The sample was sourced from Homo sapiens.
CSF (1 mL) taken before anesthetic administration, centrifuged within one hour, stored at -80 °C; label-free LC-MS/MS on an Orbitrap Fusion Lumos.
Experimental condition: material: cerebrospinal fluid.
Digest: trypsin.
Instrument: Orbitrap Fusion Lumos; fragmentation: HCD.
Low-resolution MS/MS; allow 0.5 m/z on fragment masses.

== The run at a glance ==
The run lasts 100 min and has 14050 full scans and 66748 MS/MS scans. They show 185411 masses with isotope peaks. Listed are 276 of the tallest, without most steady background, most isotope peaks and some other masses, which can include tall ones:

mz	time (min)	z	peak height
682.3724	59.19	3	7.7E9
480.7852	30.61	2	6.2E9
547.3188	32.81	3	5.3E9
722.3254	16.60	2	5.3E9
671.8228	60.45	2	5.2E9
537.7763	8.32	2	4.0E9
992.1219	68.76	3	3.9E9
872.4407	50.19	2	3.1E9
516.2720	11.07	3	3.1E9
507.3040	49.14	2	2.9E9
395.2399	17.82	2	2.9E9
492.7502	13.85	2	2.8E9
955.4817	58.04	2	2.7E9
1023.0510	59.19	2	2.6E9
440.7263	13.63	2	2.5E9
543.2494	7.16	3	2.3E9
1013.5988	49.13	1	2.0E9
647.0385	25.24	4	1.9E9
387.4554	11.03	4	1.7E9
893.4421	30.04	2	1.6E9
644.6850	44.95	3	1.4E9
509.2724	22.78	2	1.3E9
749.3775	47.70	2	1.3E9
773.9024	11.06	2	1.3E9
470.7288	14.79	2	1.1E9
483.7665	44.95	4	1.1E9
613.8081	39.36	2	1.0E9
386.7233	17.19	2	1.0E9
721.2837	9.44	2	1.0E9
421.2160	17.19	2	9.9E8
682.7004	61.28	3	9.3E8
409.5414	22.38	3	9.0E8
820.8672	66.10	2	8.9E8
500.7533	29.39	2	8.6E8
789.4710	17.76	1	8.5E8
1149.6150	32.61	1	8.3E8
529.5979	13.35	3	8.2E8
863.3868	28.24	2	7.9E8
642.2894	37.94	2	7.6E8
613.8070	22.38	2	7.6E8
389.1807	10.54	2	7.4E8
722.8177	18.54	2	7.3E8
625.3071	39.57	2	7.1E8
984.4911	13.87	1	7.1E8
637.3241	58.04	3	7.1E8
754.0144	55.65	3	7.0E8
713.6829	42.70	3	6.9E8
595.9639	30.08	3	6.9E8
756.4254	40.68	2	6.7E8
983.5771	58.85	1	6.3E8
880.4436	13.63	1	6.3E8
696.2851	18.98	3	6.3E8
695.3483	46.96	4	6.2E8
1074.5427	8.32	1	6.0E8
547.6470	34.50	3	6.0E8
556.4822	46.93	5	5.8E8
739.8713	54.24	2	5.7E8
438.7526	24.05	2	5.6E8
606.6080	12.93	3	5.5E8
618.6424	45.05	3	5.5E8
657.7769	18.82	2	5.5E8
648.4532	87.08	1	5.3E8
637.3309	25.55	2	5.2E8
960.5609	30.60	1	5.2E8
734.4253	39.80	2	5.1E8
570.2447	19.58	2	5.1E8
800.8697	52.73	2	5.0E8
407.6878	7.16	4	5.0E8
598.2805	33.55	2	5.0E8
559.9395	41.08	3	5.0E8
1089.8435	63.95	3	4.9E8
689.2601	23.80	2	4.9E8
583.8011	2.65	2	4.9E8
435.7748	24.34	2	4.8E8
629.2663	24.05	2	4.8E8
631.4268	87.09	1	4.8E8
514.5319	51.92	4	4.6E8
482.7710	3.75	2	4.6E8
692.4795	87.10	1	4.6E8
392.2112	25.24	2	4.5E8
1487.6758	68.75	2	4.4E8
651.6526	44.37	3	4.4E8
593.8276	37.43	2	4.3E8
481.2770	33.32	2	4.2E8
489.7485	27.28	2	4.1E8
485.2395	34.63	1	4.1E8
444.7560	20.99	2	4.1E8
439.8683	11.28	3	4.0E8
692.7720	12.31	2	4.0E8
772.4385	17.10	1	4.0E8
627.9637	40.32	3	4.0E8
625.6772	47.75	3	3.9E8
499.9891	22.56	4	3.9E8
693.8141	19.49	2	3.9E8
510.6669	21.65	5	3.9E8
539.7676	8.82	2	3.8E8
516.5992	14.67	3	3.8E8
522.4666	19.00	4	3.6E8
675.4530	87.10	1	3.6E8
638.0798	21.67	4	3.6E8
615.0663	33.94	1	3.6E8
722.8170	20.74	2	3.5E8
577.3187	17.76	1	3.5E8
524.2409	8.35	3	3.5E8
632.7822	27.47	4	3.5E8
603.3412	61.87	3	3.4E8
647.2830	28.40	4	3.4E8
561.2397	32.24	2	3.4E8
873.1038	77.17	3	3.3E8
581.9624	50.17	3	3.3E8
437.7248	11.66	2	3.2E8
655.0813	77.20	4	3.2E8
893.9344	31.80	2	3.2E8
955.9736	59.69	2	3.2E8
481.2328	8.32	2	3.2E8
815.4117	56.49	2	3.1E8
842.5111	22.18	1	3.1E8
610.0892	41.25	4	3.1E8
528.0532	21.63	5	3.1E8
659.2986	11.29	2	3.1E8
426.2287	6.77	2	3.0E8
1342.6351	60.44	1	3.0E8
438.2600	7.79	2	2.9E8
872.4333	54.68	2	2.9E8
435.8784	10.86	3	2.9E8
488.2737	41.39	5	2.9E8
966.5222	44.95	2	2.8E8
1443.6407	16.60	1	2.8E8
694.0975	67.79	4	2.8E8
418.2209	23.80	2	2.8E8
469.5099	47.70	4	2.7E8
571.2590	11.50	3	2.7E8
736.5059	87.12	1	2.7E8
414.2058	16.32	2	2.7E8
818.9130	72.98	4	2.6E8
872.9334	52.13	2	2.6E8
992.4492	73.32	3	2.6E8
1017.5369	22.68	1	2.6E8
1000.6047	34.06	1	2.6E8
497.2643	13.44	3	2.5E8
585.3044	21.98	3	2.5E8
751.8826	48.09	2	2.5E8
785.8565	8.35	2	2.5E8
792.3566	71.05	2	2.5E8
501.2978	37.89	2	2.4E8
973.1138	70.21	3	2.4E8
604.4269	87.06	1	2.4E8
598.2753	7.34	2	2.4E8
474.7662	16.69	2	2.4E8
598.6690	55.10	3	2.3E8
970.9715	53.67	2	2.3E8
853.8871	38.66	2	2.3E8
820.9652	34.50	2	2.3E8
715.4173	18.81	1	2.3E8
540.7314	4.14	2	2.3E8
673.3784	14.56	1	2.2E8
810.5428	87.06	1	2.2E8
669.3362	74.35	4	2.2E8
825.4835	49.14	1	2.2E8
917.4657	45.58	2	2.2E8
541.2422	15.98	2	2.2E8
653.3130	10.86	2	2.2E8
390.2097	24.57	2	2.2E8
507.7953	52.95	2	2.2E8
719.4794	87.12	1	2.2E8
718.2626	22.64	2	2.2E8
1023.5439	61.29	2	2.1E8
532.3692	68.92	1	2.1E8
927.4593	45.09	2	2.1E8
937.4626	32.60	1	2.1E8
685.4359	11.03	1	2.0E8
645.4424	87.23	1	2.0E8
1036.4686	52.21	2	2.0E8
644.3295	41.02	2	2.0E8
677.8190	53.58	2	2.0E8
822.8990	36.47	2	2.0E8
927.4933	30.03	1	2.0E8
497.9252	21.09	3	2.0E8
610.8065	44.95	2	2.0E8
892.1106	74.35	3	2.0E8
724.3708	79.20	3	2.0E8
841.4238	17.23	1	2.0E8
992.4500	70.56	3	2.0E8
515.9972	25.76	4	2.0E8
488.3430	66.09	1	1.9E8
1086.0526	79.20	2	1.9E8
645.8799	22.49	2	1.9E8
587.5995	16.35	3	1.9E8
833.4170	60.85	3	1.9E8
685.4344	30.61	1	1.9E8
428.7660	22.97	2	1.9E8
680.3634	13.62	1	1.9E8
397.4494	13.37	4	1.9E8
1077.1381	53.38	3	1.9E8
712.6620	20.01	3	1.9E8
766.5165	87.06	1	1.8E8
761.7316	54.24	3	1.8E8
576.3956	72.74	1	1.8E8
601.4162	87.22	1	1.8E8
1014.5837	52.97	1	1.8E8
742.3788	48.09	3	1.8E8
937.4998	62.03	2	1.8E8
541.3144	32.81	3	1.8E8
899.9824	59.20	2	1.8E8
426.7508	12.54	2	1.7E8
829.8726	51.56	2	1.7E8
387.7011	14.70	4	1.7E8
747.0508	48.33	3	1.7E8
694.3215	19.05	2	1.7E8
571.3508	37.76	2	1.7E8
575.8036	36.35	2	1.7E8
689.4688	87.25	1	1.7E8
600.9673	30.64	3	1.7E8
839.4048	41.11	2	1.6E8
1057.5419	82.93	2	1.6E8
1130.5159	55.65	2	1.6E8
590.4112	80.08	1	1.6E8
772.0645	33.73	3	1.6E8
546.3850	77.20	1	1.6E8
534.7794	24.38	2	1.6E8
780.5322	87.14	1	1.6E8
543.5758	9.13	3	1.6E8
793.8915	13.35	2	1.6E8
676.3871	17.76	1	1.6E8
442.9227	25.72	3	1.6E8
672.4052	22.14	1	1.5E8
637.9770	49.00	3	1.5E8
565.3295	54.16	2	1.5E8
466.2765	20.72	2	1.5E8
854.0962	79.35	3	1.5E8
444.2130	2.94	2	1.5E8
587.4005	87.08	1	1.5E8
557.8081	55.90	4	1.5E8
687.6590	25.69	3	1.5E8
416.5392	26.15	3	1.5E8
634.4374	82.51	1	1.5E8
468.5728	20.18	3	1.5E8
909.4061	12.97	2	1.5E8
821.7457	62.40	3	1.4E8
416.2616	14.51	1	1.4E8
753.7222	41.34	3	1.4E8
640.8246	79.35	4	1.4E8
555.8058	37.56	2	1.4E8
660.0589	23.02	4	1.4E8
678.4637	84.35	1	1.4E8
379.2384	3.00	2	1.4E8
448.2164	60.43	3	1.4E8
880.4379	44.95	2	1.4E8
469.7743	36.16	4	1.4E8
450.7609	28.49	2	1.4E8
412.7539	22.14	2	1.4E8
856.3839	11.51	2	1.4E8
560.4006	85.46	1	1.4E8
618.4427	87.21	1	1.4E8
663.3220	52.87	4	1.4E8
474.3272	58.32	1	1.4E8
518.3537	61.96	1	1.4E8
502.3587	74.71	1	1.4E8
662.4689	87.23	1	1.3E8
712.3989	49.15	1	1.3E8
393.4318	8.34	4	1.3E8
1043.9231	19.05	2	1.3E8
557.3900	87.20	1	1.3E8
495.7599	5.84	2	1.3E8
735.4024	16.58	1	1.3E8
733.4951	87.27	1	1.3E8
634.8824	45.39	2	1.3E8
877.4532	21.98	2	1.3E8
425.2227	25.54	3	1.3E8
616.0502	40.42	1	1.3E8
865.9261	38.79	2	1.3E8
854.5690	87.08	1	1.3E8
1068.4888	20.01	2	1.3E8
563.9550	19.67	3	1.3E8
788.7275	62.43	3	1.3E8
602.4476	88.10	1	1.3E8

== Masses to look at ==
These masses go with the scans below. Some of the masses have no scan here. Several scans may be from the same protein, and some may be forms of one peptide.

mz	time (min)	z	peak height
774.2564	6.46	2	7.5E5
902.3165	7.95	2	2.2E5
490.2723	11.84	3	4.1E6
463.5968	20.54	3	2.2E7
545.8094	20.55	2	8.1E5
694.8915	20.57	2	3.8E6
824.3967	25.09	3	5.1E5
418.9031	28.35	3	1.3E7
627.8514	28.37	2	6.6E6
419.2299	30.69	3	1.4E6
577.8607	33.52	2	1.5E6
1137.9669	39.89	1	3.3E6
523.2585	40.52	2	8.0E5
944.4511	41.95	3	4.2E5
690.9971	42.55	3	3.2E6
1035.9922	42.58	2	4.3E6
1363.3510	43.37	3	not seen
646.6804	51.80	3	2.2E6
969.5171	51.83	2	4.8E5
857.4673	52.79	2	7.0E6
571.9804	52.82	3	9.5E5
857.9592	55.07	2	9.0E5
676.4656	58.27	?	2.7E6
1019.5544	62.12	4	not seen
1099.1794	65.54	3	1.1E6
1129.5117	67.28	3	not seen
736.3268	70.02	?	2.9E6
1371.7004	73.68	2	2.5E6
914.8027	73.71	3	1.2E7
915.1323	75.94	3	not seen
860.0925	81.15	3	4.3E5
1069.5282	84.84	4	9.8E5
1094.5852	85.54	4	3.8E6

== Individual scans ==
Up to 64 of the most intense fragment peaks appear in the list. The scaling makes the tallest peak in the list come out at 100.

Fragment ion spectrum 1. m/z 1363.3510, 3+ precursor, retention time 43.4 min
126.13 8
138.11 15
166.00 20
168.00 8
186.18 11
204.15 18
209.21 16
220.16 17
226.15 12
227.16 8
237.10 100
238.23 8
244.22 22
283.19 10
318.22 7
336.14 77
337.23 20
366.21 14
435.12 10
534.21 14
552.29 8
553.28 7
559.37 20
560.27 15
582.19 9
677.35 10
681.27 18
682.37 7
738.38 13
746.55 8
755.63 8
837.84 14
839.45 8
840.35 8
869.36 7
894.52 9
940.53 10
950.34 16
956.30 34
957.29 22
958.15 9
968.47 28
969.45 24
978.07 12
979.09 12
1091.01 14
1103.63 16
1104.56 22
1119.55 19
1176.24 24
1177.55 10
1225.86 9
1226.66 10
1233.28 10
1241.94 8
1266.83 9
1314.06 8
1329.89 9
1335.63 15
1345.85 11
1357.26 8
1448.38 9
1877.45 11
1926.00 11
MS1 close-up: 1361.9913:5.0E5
Candidate peptides:
1. VHVSEEGTEPEAMLQVLGPKPALPAGTEDTAKEDAAN(deam)RK at M+1 - strong, 90%
Fragment assignments:
- a_2, 209.21
- b_2, 237.10
- b_3-H2O, 318.22
- b_3, 336.14
- b_5-H2O, 534.21
- b_5, 552.29
- y_5, 560.27
- b_6, 681.27
- b_6 isotope, 682.37
- b_7, 738.38
- b_14^2, 755.63
- y_16^2 or b_24^3, 837.84
- b_8, 839.45
- b_16^2, 869.36
- y_17^2, 894.52
- b_9-H2O, 950.34
- b_9, 968.47
- y_21^2, 1091.01
- y_10, 1104.56
- y_22^2, 1119.55
- y_23^2, 1176.24
- y_24^2, 1225.86
- precursor-H2O^3, 1357.26
- y_37^2, 1926.00

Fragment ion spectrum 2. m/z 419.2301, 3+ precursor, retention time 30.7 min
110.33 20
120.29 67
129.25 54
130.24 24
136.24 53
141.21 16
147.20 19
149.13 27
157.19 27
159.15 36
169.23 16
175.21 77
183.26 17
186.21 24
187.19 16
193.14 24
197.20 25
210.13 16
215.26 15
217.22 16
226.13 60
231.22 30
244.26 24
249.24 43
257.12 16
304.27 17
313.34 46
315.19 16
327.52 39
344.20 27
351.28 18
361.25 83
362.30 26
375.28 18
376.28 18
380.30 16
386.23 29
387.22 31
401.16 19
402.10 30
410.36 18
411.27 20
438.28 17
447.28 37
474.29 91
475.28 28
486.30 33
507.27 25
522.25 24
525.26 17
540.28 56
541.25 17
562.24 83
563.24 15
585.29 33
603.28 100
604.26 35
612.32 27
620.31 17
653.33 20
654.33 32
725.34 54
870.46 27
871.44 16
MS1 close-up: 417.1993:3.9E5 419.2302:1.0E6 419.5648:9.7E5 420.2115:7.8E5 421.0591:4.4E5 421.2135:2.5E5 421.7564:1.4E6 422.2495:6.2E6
Candidate peptides:
1. AGKEPGLQ(deam)IWR - very strong, 98%
Fragment assignments:
- b_3^2, 129.25
- Imm-W, 159.15
- y_1, 175.21
- b_3, 257.12
- b_7^2, 327.52
- y_2-NH3, 344.20
- y_2, 361.25
- y_2 isotope, 362.30
- b_4, 386.23
- y_6^2, 387.22
- y_3, 474.29
- y_3 isotope, 475.28
- b_6-H2O, 522.25
- b_6, 540.28
- y_4-H2O, 585.29
- y_4, 603.28
- y_4 isotope, 604.26
- b_7, 653.33
- y_7, 870.46
- y_7 isotope, 871.44

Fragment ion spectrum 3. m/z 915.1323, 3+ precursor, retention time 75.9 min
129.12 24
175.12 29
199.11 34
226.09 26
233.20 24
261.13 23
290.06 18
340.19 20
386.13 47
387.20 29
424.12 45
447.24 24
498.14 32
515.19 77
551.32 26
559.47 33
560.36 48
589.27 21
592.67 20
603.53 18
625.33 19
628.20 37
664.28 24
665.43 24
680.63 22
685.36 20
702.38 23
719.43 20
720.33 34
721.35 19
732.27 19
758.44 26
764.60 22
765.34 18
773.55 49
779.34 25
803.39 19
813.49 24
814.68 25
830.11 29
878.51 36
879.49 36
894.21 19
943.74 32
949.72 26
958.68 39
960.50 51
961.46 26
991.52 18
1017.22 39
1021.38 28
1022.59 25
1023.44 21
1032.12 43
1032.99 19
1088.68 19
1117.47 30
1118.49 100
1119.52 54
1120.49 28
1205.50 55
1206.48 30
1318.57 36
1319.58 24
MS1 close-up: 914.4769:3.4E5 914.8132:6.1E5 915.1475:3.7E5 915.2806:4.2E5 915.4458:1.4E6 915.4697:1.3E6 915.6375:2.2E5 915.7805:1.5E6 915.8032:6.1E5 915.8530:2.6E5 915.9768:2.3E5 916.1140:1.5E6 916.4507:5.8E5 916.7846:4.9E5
Candidate peptides: no peptide assigned

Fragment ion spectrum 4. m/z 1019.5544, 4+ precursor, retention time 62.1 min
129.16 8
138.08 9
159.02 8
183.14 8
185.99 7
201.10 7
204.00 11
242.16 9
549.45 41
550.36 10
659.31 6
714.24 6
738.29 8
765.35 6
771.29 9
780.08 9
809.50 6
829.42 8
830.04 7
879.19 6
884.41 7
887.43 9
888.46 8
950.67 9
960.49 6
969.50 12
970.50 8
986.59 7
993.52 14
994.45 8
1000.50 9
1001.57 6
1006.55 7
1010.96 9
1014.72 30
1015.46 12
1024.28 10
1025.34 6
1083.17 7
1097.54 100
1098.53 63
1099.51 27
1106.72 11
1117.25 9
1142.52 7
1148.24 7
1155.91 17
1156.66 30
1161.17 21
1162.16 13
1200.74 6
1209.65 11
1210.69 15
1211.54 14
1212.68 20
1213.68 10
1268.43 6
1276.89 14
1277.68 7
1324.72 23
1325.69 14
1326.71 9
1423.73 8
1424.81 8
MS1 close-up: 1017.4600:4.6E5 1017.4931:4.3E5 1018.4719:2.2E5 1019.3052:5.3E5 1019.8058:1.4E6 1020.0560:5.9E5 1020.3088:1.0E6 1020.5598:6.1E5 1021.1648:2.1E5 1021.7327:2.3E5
Candidate peptides:
1. VTGWGNLKETWTANVGKGQPSVLQVVNLPIVERPVC(cam)K at M+1 - very weak, 30%
2. VTGWGNLKETWTANVGKGQPSVLQ(deam)VVNLPIVERPVC(cam)K - very weak, 20%
3. VTGWGNLKETWTANVGKGQPSVLQVVN(deam)LPIVERPVC(cam)K - very weak, 20%
4. VTGWGNLKETWTANVGKGQ(deam)PSVLQVVNLPIVERPVC(cam)K - very weak, 15%
5. something unlisted - very weak, 15%
Fragment assignments for the leading candidate:
- y_1-H2O, 129.16
- Imm-W, 159.02
- b_2-H2O, 183.14
- b_2, 201.10
- y_9^2, 549.45
- y_5, 659.31
- b_21^3, 738.29
- b_22^3 or y_6-NH3, 771.29
- b_14^2, 780.08
- b_15^2, 829.42
- y_7, 887.43
- b_18^2, 950.67
- b_28^3, 993.52
- y_8, 1000.50
- y_8 isotope, 1001.57
- b_19^2, 1014.72
- y_18^2, 1024.28
- y_9, 1097.54
- y_9 isotope, 1098.53
- b_21^2, 1106.72
- b_22^2, 1155.91
- y_22^2, 1209.65
- y_10, 1210.69
- y_10 isotope, 1211.54
- b_23^2, 1212.68
- b_24^2, 1276.89
- y_11, 1324.72
- y_11 isotope, 1325.69
- y_12, 1423.73

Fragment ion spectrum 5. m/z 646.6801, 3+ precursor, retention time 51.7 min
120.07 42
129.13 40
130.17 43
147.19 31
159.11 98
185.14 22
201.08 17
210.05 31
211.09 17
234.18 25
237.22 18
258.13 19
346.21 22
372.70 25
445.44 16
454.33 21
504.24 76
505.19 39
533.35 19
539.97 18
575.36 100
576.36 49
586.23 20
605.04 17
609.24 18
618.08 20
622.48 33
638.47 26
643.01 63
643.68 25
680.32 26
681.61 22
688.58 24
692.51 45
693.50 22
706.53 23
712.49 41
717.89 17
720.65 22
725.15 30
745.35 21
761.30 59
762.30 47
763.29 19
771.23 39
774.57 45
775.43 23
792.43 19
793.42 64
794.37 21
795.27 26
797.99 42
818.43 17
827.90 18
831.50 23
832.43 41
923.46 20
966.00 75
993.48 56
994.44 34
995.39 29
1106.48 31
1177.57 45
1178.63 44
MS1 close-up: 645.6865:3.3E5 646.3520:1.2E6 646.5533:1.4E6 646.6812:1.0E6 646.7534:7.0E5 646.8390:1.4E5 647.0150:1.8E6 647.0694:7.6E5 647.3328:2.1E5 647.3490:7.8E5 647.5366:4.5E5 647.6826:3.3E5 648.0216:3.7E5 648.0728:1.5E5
Candidate peptides:
1. LAVTTHGLPCLAWASAQAK - very strong, 99%
Fragment assignments:
- y_1-H2O, 129.13
- y_1, 147.19
- Imm-W, 159.11
- b_2, 185.14
- y_2-NH3, 201.08
- y_3, 346.21
- y_5, 504.24
- y_6, 575.36
- y_6 isotope, 576.36
- y_18^3, 609.24
- b_7, 680.32
- b_14^2 or y_14-H2O^2, 717.89
- y_7 or b_15^2, 761.30
- b_8, 793.42
- b_8 isotope, 794.37
- y_16^2, 827.90
- y_8, 832.43
- b_10, 993.48
- b_10 isotope, 994.44
- b_11, 1106.48
- b_12, 1177.57

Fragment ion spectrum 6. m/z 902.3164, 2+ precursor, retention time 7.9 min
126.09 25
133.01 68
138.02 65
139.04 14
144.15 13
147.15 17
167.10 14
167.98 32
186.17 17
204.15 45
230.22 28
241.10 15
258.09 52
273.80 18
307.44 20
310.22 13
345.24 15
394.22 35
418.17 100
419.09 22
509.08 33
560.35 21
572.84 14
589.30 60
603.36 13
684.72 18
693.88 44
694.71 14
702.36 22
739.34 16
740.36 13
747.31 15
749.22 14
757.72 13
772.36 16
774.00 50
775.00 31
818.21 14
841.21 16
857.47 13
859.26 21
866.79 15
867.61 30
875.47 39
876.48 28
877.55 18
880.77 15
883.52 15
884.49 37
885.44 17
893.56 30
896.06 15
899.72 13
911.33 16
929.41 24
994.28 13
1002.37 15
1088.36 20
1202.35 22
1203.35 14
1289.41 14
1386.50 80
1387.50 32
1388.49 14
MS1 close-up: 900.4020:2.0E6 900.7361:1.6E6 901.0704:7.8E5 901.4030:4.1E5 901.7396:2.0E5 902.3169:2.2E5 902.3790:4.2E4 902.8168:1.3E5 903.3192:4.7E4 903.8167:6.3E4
Candidate peptides:
1. C(cam)PC(cam)PSGGSC(cam)TC(cam)ADSC(cam)K - very strong, 99%
Fragment assignments:
- a_1, 133.01
- y_1, 147.15
- a_2, 230.22
- b_2, 258.09
- y_3, 394.22
- b_3, 418.17
- b_3 isotope, 419.09
- y_4, 509.08
- y_13^2, 693.88
- y_14^2, 774.00
- y_7, 841.21
- precursor-H2O^2, 893.56
- y_9, 1088.36
- y_11, 1202.35
- y_11 isotope, 1203.35
- y_12, 1289.41
- y_13, 1386.50
- y_13 isotope, 1387.50

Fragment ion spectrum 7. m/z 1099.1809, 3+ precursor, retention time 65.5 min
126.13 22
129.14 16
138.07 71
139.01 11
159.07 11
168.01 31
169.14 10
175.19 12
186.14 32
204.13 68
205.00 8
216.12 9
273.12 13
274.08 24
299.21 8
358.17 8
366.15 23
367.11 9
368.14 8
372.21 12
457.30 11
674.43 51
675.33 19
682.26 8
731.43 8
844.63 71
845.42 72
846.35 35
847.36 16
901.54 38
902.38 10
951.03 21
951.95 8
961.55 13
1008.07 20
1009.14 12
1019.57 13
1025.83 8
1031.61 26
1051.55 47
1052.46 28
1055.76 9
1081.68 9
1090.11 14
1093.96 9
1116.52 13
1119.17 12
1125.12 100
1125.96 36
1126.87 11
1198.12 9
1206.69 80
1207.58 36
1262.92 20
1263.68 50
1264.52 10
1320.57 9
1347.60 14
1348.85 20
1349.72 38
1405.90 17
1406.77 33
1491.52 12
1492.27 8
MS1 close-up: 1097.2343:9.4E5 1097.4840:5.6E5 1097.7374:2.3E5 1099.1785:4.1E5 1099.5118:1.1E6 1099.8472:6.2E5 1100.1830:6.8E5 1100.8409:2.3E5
Candidate peptides: not identified

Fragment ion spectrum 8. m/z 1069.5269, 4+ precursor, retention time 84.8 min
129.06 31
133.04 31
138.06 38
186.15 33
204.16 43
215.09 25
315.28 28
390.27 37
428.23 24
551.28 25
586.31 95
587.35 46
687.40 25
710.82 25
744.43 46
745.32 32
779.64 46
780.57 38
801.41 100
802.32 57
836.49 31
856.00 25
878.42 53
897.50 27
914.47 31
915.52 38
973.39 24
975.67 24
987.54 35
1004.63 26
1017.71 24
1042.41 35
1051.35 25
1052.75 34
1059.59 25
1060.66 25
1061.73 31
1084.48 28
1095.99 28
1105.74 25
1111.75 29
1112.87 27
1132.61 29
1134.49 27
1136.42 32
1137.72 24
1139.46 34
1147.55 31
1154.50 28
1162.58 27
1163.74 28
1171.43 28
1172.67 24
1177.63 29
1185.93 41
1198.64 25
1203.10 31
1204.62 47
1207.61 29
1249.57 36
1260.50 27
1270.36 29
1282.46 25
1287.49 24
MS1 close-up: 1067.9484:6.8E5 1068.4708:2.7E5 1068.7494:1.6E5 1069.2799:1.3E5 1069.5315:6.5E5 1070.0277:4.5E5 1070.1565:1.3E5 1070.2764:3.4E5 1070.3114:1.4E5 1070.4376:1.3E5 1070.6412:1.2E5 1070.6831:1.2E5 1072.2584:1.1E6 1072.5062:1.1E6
Candidate peptides:
1. QGQ(deam)IIYNWQGAQSTQDEVAASAILTAQLDEELGGTPVQSR at M+1 - moderate, 75%
2. something unlisted - very weak, 25%
Fragment assignments:
- b_2, 186.15
- b_3, 315.28
- y_3, 390.27
- b_4, 428.23
- y_5, 586.31
- y_5 isotope, 587.35
- y_6, 687.40
- y_7, 744.43
- y_8, 801.41
- y_8 isotope, 802.32
- y_9-NH3, 897.50
- y_9, 914.47
- b_8, 1004.63
- b_20^2, 1095.99
- b_9, 1132.61
- b_21^2, 1139.46
- y_23^2, 1163.74
- b_11, 1260.50
- y_12 or b_24^2, 1287.49

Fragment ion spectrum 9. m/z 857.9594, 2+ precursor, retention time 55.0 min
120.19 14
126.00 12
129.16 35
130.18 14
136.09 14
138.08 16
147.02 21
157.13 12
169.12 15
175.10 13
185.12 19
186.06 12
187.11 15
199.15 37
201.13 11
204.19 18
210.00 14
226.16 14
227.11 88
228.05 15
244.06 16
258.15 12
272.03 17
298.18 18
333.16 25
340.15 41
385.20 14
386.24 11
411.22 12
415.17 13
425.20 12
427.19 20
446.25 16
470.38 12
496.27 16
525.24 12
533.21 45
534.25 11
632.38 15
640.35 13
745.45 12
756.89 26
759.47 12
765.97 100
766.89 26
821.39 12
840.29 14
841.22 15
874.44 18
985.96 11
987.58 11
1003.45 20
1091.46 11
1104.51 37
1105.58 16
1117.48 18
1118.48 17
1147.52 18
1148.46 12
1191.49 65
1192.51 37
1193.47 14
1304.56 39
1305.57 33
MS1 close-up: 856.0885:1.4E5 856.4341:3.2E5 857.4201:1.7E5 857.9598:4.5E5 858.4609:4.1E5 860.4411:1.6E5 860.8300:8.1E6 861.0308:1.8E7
Candidate peptides:
1. IAPQ(deam)LSTEELVSLGEK - strong, 95%
Fragment assignments:
- y_1-H2O, 129.16
- y_1, 147.02
- a_2, 157.13
- b_2, 185.12
- y_3, 333.16
- b_4, 411.22
- y_4, 446.25
- a_5, 496.27
- y_5, 533.21
- y_5 isotope, 534.25
- y_6, 632.38
- y_7, 745.45
- y_14^2, 765.97
- b_8, 841.22
- y_8, 874.44
- y_9, 1003.45
- y_10, 1104.51
- y_10 isotope, 1105.58
- y_11, 1191.49
- y_11 isotope, 1192.51
- y_12, 1304.56
- y_12 isotope, 1305.57

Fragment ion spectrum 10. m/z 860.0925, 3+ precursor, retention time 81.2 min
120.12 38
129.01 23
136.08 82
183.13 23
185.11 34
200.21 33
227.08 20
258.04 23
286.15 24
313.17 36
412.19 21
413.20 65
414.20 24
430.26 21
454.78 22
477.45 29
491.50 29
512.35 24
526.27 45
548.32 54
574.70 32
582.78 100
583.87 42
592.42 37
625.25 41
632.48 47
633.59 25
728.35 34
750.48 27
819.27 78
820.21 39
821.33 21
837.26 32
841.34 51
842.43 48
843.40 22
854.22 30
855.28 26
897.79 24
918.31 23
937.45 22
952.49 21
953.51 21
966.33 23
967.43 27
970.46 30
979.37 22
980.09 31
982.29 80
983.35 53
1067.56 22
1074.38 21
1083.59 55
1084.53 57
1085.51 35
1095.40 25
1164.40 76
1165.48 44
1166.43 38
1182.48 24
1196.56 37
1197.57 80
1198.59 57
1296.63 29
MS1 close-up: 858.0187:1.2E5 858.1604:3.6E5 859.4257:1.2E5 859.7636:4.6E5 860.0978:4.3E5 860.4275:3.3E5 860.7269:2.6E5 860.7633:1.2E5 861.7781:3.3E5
Candidate peptides:
1. Q(deam)NLLRPMQLSVTEDGYIHYGDK - very weak, 30%
2. QN(deam)LLRPMQLSVTEDGYIHYGDK - very weak, 5%
3. something unlisted - moderate, 65%
The fragments leave the site open.
Fragment assignments for the leading candidate:
- y_1-H2O, 129.01
- Imm-Y, 136.08
- b_2-NH3, 227.08
- b_9^2, 548.32
- y_8, 952.49
- y_9, 1067.56
- b_9, 1095.40
- b_10, 1182.48
- y_10, 1196.56

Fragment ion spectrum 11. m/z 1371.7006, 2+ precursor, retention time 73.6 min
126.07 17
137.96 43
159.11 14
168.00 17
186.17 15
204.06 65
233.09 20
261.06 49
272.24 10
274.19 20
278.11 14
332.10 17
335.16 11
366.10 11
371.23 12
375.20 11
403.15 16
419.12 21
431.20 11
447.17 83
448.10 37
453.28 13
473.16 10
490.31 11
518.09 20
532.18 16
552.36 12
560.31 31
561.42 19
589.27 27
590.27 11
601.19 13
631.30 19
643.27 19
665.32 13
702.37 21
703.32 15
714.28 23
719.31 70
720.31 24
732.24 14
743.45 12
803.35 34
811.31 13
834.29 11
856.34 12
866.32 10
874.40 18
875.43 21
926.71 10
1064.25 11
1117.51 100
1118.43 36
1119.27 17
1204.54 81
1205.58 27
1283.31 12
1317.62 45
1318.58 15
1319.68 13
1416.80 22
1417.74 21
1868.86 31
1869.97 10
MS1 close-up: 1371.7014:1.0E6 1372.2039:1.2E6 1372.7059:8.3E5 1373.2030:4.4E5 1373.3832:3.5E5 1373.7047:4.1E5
Candidate peptides:
1. AAPYWITAPQNLVLSPGEDGTLIC(cam)R - very strong, 99%
Fragment assignments:
- b_2-NH3, 126.07
- Imm-W, 159.11
- y_2, 335.16
- a_4, 375.20
- b_4, 403.15
- y_3-NH3, 431.20
- b_5, 589.27
- b_5 isotope, 590.27
- b_6, 702.37
- y_6, 719.31
- y_6 isotope, 720.31
- b_7, 803.35
- y_7, 834.29
- b_8-H2O, 856.34
- b_8, 874.40
- y_10, 1117.51
- y_10 isotope, 1118.43
- y_11, 1204.54
- y_11 isotope, 1205.58
- y_12, 1317.62
- y_12 isotope, 1318.58
- y_13, 1416.80
- y_13 isotope, 1417.74
- y_17, 1868.86
- y_17 isotope, 1869.97

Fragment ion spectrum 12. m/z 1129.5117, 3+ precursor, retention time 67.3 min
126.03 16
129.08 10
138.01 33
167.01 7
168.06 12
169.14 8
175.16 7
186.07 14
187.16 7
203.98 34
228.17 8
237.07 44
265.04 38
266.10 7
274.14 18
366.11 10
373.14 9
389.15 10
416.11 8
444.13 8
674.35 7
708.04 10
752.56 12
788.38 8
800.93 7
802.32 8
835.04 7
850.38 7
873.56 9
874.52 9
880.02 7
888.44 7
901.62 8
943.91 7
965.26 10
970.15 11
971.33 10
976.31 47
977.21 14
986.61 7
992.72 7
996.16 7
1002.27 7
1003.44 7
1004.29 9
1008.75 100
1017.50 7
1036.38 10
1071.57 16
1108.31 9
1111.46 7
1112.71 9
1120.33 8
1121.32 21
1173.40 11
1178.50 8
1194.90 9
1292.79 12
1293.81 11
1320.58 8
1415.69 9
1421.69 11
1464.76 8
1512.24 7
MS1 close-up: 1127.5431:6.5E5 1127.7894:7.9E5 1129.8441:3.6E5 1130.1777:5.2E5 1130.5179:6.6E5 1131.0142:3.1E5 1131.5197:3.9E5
Candidate peptides:
1. TYVPPPFSQDLFTFHADMC(cam)Q(deam)SQNEELQR - weak, 50%
2. TYVPPPFSQDLFTFHADMC(cam)QSQ(deam)NEELQR - very weak, 20%
3. TYVPPPFSQDLFTFHADMC(cam)QSQNEELQR at M+1 - very weak, 10%
4. something unlisted - very weak, 20%
Fragment assignments for the leading candidate:
- y_1, 175.16
- a_2, 237.07
- b_2, 265.04
- y_3, 416.11
- y_5, 674.35
- y_18^3, 752.56
- y_6, 788.38
- b_7, 802.32
- y_23^3, 943.91
- y_24^3, 976.31
- y_25^3, 1008.75
- b_9, 1017.50
- y_17^2, 1071.57
- y_10 or y_21^2, 1292.79
- b_24^2, 1421.69
- y_25^2, 1512.24

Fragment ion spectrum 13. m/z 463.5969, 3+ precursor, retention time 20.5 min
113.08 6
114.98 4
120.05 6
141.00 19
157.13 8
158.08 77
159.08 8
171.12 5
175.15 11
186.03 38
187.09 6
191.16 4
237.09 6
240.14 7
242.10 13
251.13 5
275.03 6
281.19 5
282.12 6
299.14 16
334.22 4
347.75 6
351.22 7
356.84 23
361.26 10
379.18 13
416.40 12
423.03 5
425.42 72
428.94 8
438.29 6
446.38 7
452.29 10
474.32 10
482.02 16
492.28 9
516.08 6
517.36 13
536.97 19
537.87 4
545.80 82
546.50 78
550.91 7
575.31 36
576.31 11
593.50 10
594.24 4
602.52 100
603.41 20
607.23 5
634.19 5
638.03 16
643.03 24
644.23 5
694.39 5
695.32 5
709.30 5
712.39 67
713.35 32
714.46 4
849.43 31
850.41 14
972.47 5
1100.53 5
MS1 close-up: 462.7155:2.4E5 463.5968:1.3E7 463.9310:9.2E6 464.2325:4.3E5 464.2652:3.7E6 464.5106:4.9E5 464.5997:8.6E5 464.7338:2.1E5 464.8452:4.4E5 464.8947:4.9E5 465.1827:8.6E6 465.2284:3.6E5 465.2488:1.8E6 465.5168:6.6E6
Candidate peptides:
1. NALGAIHHTISVR - very strong, 99%
Fragment assignments:
- y_1-H2O, 157.13
- a_2, 158.08
- y_1, 175.15
- b_2, 186.03
- b_3-H2O, 281.19
- b_3-NH3, 282.12
- b_3, 299.14
- y_6-H2O^2, 347.75
- y_6^2, 356.84
- y_3, 361.26
- y_7-H2O^2, 416.40
- y_7^2, 425.42
- y_4, 474.32
- y_8^2, 482.02
- y_9^2, 517.36
- y_10-H2O^2, 536.97
- y_10^2, 545.80
- y_5, 575.31
- y_5 isotope, 576.31
- y_11-H2O^2, 593.50
- y_11^2, 602.52
- y_12^2, 638.03
- y_6-H2O, 694.39
- y_6-NH3, 695.32
- y_6, 712.39
- y_6 isotope, 713.35
- y_7, 849.43
- y_7 isotope, 850.41

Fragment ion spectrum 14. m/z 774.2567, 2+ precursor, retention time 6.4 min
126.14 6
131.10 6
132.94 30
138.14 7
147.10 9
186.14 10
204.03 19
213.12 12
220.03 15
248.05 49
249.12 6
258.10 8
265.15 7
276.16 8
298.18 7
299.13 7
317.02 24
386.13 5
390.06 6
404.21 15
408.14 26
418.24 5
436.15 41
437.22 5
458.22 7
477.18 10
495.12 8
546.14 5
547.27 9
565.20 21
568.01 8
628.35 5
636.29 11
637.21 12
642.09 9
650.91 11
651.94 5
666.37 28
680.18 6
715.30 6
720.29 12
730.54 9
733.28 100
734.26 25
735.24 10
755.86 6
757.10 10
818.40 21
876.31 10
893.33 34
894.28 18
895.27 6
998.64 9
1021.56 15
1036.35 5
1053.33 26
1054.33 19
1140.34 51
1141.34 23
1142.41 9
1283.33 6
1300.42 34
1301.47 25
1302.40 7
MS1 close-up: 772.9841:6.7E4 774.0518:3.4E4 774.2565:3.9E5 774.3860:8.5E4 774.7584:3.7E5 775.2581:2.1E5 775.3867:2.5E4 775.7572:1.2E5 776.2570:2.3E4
Candidate peptides:
1. SC(cam)C(cam)SC(cam)C(cam)PAEC(cam)EK - very strong, 99%
Fragment assignments:
- y_1, 147.10
- a_2, 220.03
- b_2, 248.05
- y_2-H2O, 258.10
- y_2, 276.16
- b_3-H2O, 390.06
- b_3, 408.14
- y_3-H2O, 418.24
- y_3, 436.15
- y_3 isotope, 437.22
- b_4-H2O, 477.18
- b_4, 495.12
- y_4-H2O, 547.27
- y_4, 565.20
- y_5, 636.29
- b_5-H2O, 637.21
- y_10^2, 650.91
- y_6-H2O, 715.30
- y_6, 733.28
- y_6 isotope, 734.26
- y_7-NH3, 876.31
- y_7, 893.33
- y_7 isotope, 894.28
- y_8-NH3, 1036.35
- y_8, 1053.33
- y_8 isotope, 1054.33
- y_9, 1140.34
- y_9 isotope, 1141.34
- y_10-NH3, 1283.33
- y_10, 1300.42
- y_10 isotope, 1301.47

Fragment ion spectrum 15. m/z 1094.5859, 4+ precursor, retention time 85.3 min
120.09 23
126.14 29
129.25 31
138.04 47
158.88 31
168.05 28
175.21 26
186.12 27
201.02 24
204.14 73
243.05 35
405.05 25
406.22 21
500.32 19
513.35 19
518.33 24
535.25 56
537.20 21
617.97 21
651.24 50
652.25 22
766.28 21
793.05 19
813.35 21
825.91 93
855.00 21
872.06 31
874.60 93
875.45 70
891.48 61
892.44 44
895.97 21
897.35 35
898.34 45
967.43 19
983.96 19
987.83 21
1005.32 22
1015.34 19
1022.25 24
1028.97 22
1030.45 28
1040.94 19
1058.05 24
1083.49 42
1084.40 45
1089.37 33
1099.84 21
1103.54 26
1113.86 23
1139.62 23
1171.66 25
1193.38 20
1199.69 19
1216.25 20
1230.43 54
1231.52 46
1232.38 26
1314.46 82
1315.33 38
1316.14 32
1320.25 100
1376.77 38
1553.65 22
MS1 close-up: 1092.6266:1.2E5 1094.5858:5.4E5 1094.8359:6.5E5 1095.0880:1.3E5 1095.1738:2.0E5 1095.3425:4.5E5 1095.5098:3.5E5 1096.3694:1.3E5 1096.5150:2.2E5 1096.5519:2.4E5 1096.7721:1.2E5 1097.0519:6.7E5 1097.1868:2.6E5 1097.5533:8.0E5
Candidate peptides:
1. EKLEPITLQSGQSLVLPC(cam)RPPIGLPPPIIFWMDNSFQR at M+1 - moderate, 65%
2. EKLEPITLQSGQSLVLPC(cam)R(cit)PPIGLPPPIIFWMDNSFQR - very weak, 15%
3. something unlisted - very weak, 20%
Fragment assignments for the leading candidate:
- Imm-F, 120.09
- Imm-W, 158.88
- y_1, 175.21
- b_3^2, 186.12
- b_4, 500.32
- y_4, 537.20
- y_5, 651.24
- y_5 isotope, 652.25
- y_6, 766.28
- y_13^2, 825.91
- y_14^2, 874.60
- y_7, 897.35
- y_8, 1083.49
- b_10, 1139.62
- y_9, 1230.43
- y_9 isotope, 1231.52
- b_24^2, 1314.46
- y_12, 1553.65

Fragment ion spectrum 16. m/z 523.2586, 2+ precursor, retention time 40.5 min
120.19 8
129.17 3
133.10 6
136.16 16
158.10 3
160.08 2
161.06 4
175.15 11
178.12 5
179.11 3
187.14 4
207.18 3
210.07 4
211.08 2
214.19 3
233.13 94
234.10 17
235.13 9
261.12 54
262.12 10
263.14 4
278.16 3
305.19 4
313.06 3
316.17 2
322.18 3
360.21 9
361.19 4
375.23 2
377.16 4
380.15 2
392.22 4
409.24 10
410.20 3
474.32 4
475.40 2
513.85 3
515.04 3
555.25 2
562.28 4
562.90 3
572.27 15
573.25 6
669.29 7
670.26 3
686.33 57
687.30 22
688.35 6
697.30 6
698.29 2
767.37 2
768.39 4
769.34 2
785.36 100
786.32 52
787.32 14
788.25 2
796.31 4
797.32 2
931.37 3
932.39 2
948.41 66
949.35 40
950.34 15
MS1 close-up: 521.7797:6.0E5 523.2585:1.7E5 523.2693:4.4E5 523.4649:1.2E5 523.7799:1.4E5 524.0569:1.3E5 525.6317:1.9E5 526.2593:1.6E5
Candidate peptides:
1. PYVNYSFR - very strong, 99%
Fragment assignments:
- Imm-F, 120.19
- Imm-Y, 136.16
- y_1-NH3, 158.10
- y_1, 175.15
- a_2, 233.13
- b_2, 261.12
- y_2-NH3, 305.19
- y_2, 322.18
- b_3, 360.21
- y_3-NH3, 392.22
- y_3, 409.24
- y_3 isotope, 410.20
- b_4, 474.32
- y_4-NH3, 555.25
- y_4, 572.27
- y_4 isotope, 573.25
- y_5-NH3, 669.29
- y_5-NH3 isotope, 670.26
- y_5, 686.33
- y_5 isotope, 687.30
- y_6-H2O, 767.37
- y_6-NH3, 768.39
- y_6-NH3 isotope, 769.34
- y_6, 785.36
- y_6 isotope, 786.32
- y_7, 948.41
- y_7 isotope, 949.35

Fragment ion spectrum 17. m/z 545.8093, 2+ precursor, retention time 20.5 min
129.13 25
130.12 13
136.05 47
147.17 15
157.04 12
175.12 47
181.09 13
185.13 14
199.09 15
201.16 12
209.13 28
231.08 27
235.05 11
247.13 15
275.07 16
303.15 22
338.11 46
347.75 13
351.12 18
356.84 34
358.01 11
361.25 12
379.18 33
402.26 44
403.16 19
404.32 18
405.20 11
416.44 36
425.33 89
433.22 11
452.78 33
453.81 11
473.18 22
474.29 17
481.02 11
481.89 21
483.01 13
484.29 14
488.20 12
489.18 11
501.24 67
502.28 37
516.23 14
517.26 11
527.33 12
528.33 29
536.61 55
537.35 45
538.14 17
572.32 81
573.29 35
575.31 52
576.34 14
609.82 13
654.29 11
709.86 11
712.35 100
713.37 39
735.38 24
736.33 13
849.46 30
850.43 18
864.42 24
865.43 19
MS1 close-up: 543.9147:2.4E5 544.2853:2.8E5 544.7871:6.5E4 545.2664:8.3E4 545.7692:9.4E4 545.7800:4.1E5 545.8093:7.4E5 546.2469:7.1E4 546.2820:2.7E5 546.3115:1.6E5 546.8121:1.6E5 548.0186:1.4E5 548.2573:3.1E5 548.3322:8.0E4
Relative to scan 13, the neutral mass is about 298.16 Da lighter. The two peak together, so the shorter may have broken off the longer in the ion source. Recurring here: that scan's y_3, y_4, y_5, y_6, y_6^2, y_7, y_7^2 and y_8^2.
Candidate peptides:
1. GAIHHTISVR - very strong, 99%
Fragment assignments:
- b_2, 129.13
- y_1, 175.12
- a_4, 351.12
- y_6^2, 356.84
- y_3, 361.25
- b_4, 379.18
- y_7^2, 425.33
- y_4, 474.29
- y_8^2, 481.89
- b_5, 516.23
- precursor-H2O^2, 536.61
- y_5, 575.31
- y_5 isotope, 576.34
- y_6, 712.35
- y_6 isotope, 713.37
- y_7, 849.46
- y_7 isotope, 850.43

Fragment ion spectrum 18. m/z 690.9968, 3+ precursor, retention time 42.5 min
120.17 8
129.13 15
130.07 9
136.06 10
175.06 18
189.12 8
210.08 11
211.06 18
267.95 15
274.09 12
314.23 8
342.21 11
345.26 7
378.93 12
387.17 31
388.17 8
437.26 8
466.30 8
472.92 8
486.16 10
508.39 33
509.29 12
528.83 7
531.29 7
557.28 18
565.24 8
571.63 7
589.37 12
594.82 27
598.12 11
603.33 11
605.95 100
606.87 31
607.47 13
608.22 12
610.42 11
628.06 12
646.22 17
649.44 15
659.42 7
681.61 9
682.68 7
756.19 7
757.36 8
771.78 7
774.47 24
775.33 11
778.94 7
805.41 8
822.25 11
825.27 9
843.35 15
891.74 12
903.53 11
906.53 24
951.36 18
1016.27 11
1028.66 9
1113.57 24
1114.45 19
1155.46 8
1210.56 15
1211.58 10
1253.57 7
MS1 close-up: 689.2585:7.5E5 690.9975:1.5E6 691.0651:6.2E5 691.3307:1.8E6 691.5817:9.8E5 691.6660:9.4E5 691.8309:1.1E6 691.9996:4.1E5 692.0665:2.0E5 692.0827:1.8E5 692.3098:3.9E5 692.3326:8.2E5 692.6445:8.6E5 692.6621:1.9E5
Candidate peptides:
1. SEGSSVNLSPPLEQC(cam)VPDR - very strong, 99%
Fragment assignments:
- y_1, 175.06
- a_2, 189.12
- b_3, 274.09
- y_3, 387.17
- y_3 isotope, 388.17
- y_4, 486.16
- y_9^2, 557.28
- y_10^2, 605.95
- y_5, 646.22
- y_11^2 or b_13^2, 649.44
- b_8-NH3 or y_6-NH3, 757.36
- y_6 or b_8, 774.47
- b_9-H2O or b_16^2, 843.35
- b_17^2, 891.74
- y_7, 903.53
- y_9, 1113.57
- y_9 isotope, 1114.45
- y_10, 1210.56
- y_10 isotope, 1211.58

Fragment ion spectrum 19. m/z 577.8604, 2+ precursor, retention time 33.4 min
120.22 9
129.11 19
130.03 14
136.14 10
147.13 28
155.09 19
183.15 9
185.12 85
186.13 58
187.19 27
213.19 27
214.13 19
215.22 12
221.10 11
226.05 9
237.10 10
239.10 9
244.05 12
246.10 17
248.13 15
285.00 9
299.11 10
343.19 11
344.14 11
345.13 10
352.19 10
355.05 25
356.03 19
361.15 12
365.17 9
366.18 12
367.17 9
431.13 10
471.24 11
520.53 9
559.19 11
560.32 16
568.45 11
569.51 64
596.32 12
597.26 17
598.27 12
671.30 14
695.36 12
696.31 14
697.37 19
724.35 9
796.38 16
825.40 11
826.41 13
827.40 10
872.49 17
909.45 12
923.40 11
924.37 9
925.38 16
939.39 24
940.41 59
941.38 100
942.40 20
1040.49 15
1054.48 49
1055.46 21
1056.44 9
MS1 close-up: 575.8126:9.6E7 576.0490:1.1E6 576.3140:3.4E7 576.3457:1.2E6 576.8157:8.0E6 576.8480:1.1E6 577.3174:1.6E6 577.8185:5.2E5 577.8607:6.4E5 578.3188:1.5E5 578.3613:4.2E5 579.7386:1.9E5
Candidate peptides:
1. QGLERLLVPK at M+2 - moderate, 75%
2. something unlisted - very weak, 25%
Fragment assignments:
- y_1-H2O, 129.11
- y_1, 147.13
- y_2, 244.05
- b_3, 299.11
- y_3, 343.19
- y_5, 569.51
- b_6, 697.37
- b_8, 909.45

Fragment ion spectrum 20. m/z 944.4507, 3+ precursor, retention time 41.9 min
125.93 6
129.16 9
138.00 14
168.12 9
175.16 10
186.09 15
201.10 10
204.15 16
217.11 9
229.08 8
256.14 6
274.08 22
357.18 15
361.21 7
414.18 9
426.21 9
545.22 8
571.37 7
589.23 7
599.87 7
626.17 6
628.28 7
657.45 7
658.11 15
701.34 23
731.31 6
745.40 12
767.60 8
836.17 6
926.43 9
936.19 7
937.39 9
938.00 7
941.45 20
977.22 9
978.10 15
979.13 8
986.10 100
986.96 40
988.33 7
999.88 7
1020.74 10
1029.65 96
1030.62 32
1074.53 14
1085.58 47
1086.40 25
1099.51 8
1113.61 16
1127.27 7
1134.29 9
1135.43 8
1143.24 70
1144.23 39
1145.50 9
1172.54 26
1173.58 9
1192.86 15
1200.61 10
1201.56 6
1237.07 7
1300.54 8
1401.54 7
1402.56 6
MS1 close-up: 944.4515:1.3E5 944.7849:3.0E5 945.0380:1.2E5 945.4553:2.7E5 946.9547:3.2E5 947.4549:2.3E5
Relative to scan 18, the neutral mass is about 760.36 Da heavier. Recurring here: scan 18's b_3 and y_1. Moved by the same mass, divided by the ion's charge: that scan's y_9^2 to 937.39 (y_16^2 here), y_10^2 to 986.10 (y_17^2 here).
Candidate peptides:
1. SEGSSVNLSPPLEQCVPDRGQQYQGR - very strong, 99%
Fragment assignments:
- y_1, 175.16
- b_2, 217.11
- b_3-H2O, 256.14
- b_3, 274.08
- b_4, 361.21
- y_16^2, 937.39
- b_10-NH3, 941.45
- y_17-H2O^2, 977.22
- y_17^2, 986.10
- y_18-H2O^2, 1020.74
- y_18^2, 1029.65
- y_19^2, 1085.58
- y_20-H2O^2, 1134.29
- y_20^2, 1143.24
- y_21^2, 1192.86
- b_24^2, 1300.54

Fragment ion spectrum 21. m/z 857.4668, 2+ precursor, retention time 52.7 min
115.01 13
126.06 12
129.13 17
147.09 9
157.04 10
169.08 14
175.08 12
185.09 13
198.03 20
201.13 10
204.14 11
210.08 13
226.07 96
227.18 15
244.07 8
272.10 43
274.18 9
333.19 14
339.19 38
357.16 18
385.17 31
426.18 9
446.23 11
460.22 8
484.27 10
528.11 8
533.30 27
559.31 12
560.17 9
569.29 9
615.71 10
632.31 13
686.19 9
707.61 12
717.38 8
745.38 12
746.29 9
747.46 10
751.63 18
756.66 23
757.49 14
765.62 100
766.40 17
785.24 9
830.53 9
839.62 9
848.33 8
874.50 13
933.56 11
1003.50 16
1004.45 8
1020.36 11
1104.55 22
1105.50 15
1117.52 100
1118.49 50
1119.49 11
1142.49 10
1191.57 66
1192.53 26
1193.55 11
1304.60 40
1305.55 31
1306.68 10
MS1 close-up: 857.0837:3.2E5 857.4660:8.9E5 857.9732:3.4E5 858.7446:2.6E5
Compared with scan 9, this peptide measures about 0.99 Da lighter. Shared peaks include scan 9's y_6, y_7, y_8, y_9, y_10, y_11, y_12 and y_14^2.
Candidate peptides:
1. IAPQLSTEELVSLGEK - very strong, 99%
Fragment assignments:
- y_1-H2O, 129.13
- y_1, 147.09
- a_2, 157.04
- b_2, 185.09
- y_3, 333.19
- y_4, 446.23
- y_5, 533.30
- y_6, 632.31
- y_7, 745.38
- y_14^2, 765.62
- precursor-H2O^2, 848.33
- y_8, 874.50
- y_9, 1003.50
- y_9 isotope, 1004.45
- y_10, 1104.55
- y_10 isotope, 1105.50
- y_11, 1191.57
- y_11 isotope, 1192.53
- y_12, 1304.60
- y_12 isotope, 1305.55

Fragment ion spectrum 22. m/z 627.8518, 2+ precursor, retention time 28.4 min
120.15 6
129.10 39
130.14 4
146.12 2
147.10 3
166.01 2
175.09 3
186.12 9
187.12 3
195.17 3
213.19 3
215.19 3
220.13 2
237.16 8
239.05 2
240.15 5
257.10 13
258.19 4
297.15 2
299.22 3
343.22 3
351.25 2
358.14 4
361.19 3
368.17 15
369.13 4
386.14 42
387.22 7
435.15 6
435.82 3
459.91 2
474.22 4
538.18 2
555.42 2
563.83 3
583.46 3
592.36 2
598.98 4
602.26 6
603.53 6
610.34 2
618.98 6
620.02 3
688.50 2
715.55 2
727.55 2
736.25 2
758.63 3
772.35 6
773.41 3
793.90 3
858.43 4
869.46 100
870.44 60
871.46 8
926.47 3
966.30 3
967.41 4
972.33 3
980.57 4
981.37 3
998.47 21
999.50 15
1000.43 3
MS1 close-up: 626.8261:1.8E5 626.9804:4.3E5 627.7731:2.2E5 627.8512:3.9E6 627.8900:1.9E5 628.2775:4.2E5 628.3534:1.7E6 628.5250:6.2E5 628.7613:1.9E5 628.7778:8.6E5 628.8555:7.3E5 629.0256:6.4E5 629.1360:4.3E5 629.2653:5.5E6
Compared with scan 2, the neutral mass is about 0.98 Da lighter. The peaks in common include scan 2's b_3, b_4, y_1, y_2 and y_3.
Candidate peptides:
1. AGKEPGLQIWR - very strong, 99%
Fragment assignments:
- b_2, 129.10
- y_1, 175.09
- b_3-H2O, 239.05
- b_3-NH3, 240.15
- b_3, 257.10
- y_2-H2O, 343.22
- y_2, 361.19
- b_4-H2O, 368.17
- b_4, 386.14
- b_4 isotope, 387.22
- y_3, 474.22
- y_4, 602.26
- y_6, 772.35
- y_6 isotope, 773.41
- y_7, 869.46
- y_7 isotope, 870.44
- y_8-H2O, 980.57
- y_8, 998.47
- y_8 isotope, 999.50

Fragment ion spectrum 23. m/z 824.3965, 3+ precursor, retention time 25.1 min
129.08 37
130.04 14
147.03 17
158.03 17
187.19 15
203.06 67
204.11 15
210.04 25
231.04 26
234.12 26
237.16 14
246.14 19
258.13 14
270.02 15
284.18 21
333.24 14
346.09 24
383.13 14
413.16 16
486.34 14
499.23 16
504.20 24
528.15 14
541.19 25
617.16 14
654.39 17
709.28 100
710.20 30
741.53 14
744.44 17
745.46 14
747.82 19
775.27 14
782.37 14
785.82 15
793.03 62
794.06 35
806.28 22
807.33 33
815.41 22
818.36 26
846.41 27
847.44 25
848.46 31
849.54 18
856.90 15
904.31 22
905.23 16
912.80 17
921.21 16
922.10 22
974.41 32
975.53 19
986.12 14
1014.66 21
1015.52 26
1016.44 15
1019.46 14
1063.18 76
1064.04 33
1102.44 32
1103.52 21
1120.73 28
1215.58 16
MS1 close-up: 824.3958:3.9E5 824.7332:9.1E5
Candidate peptides:
1. MVDPGEEQPTQENPKENTLVSK at M+1 - strong, 90%
Fragment assignments:
- y_1-H2O, 129.08
- y_1, 147.03
- a_2, 203.06
- b_2, 231.04
- y_2, 234.12
- y_3, 333.24
- b_3, 346.09
- y_19^3, 709.28
- y_13^2, 744.44
- y_14^2, 793.03
- precursor-H2O^3, 818.36
- y_15^2, 856.90
- y_17^2, 986.12
- y_18^2, 1014.66
- y_9, 1015.52
- y_9 isotope, 1016.44
- y_19^2, 1063.18
- y_20^2, 1120.73

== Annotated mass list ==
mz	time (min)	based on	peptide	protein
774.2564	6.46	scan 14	SC(cam)C(cam)SC(cam)C(cam)PAEC(cam)EK	MT3
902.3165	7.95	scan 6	C(cam)PC(cam)PSGGSC(cam)TC(cam)ADSC(cam)K	MT3
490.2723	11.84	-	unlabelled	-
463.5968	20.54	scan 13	NALGAIHHTISVR	NRCAM
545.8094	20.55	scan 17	GAIHHTISVR	NRCAM
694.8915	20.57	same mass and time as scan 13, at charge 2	NALGAIHHTISVR	NRCAM
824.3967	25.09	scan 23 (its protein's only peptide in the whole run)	MVDPGEEQPTQENPKENTLVSK at M+1	PCSK1 (rests on one peptide)
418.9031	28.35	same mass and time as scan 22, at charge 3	AGKEPGLQIWR	GSN
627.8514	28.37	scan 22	AGKEPGLQIWR	GSN
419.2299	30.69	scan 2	AGKEPGLQ(deam)IWR	GSN
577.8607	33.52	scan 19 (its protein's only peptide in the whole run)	QGLERLLVPK at M+2 (uncertain)	RCC1, if the peptide is right (rests on one peptide)
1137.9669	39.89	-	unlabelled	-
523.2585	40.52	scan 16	PYVNYSFR	NRCAM
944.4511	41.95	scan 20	SEGSSVNLSPPLEQCVPDRGQQYQGR	F2
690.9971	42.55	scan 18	SEGSSVNLSPPLEQC(cam)VPDR	F2
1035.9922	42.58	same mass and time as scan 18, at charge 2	SEGSSVNLSPPLEQC(cam)VPDR	F2
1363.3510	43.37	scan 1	VHVSEEGTEPEAMLQVLGPKPALPAGTEDTAKEDAAN(deam)RK at M+1	GSN
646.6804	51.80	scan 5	LAVTTHGLPCLAWASAQAK	F2
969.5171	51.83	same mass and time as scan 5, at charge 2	LAVTTHGLPCLAWASAQAK	F2
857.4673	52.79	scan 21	IAPQLSTEELVSLGEK	AFM
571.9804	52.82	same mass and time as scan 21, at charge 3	IAPQLSTEELVSLGEK	AFM
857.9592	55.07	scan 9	IAPQ(deam)LSTEELVSLGEK	AFM
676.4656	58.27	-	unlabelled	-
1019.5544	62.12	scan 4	VTGWGNLKETWTANVGKGQPSVLQVVNLPIVERPVC(cam)K at M+1 (modification uncertain)	F2
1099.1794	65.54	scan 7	unlabelled	-
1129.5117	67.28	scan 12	TYVPPPFSQDLFTFHADMC(cam)Q(deam)SQNEELQR (only a guess)	AFM, if the peptide is right
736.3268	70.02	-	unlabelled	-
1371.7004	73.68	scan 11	AAPYWITAPQNLVLSPGEDGTLIC(cam)R	NRCAM
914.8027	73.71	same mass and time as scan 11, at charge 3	AAPYWITAPQNLVLSPGEDGTLIC(cam)R	NRCAM
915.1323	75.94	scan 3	unlabelled	-
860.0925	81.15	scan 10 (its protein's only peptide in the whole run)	Q(deam)NLLRPMQLSVTEDGYIHYGDK (only a guess)	CFAP161, if the peptide is right (rests on one peptide)
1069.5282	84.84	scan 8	QGQ(deam)IIYNWQGAQSTQDEVAASAILTAQLDEELGGTPVQSR at M+1 (uncertain)	GSN, if the peptide is right
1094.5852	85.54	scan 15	EKLEPITLQSGQSLVLPC(cam)RPPIGLPPPIIFWMDNSFQR at M+1 (uncertain)	NRCAM, if the peptide is right

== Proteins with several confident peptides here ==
- Scans 1, 2 and 22: 2 peptides of Gelsolin (GSN, P06396). These scans cover residues 62-72 and 258-296 of its 782 residues. Scan 8 may belong here too.
- Scans 4, 5, 18 and 20: 4 peptides of Prothrombin (F2, P00734). These scans cover residues 199-243 and 501-537 of its 622 residues.
- Scans 6 and 14: 2 peptides of Metallothionein-3 (MT3, P25713). These scans cover residues 6-21 and 33-44 of its 68 residues.
- Scans 11, 13, 16 and 17: 4 peptides of Neuronal cell adhesion molecule (NRCAM, Q92823). These scans cover residues 344-356, 359-383 and 713-720 of its 1304 residues. Scan 15 may belong here too.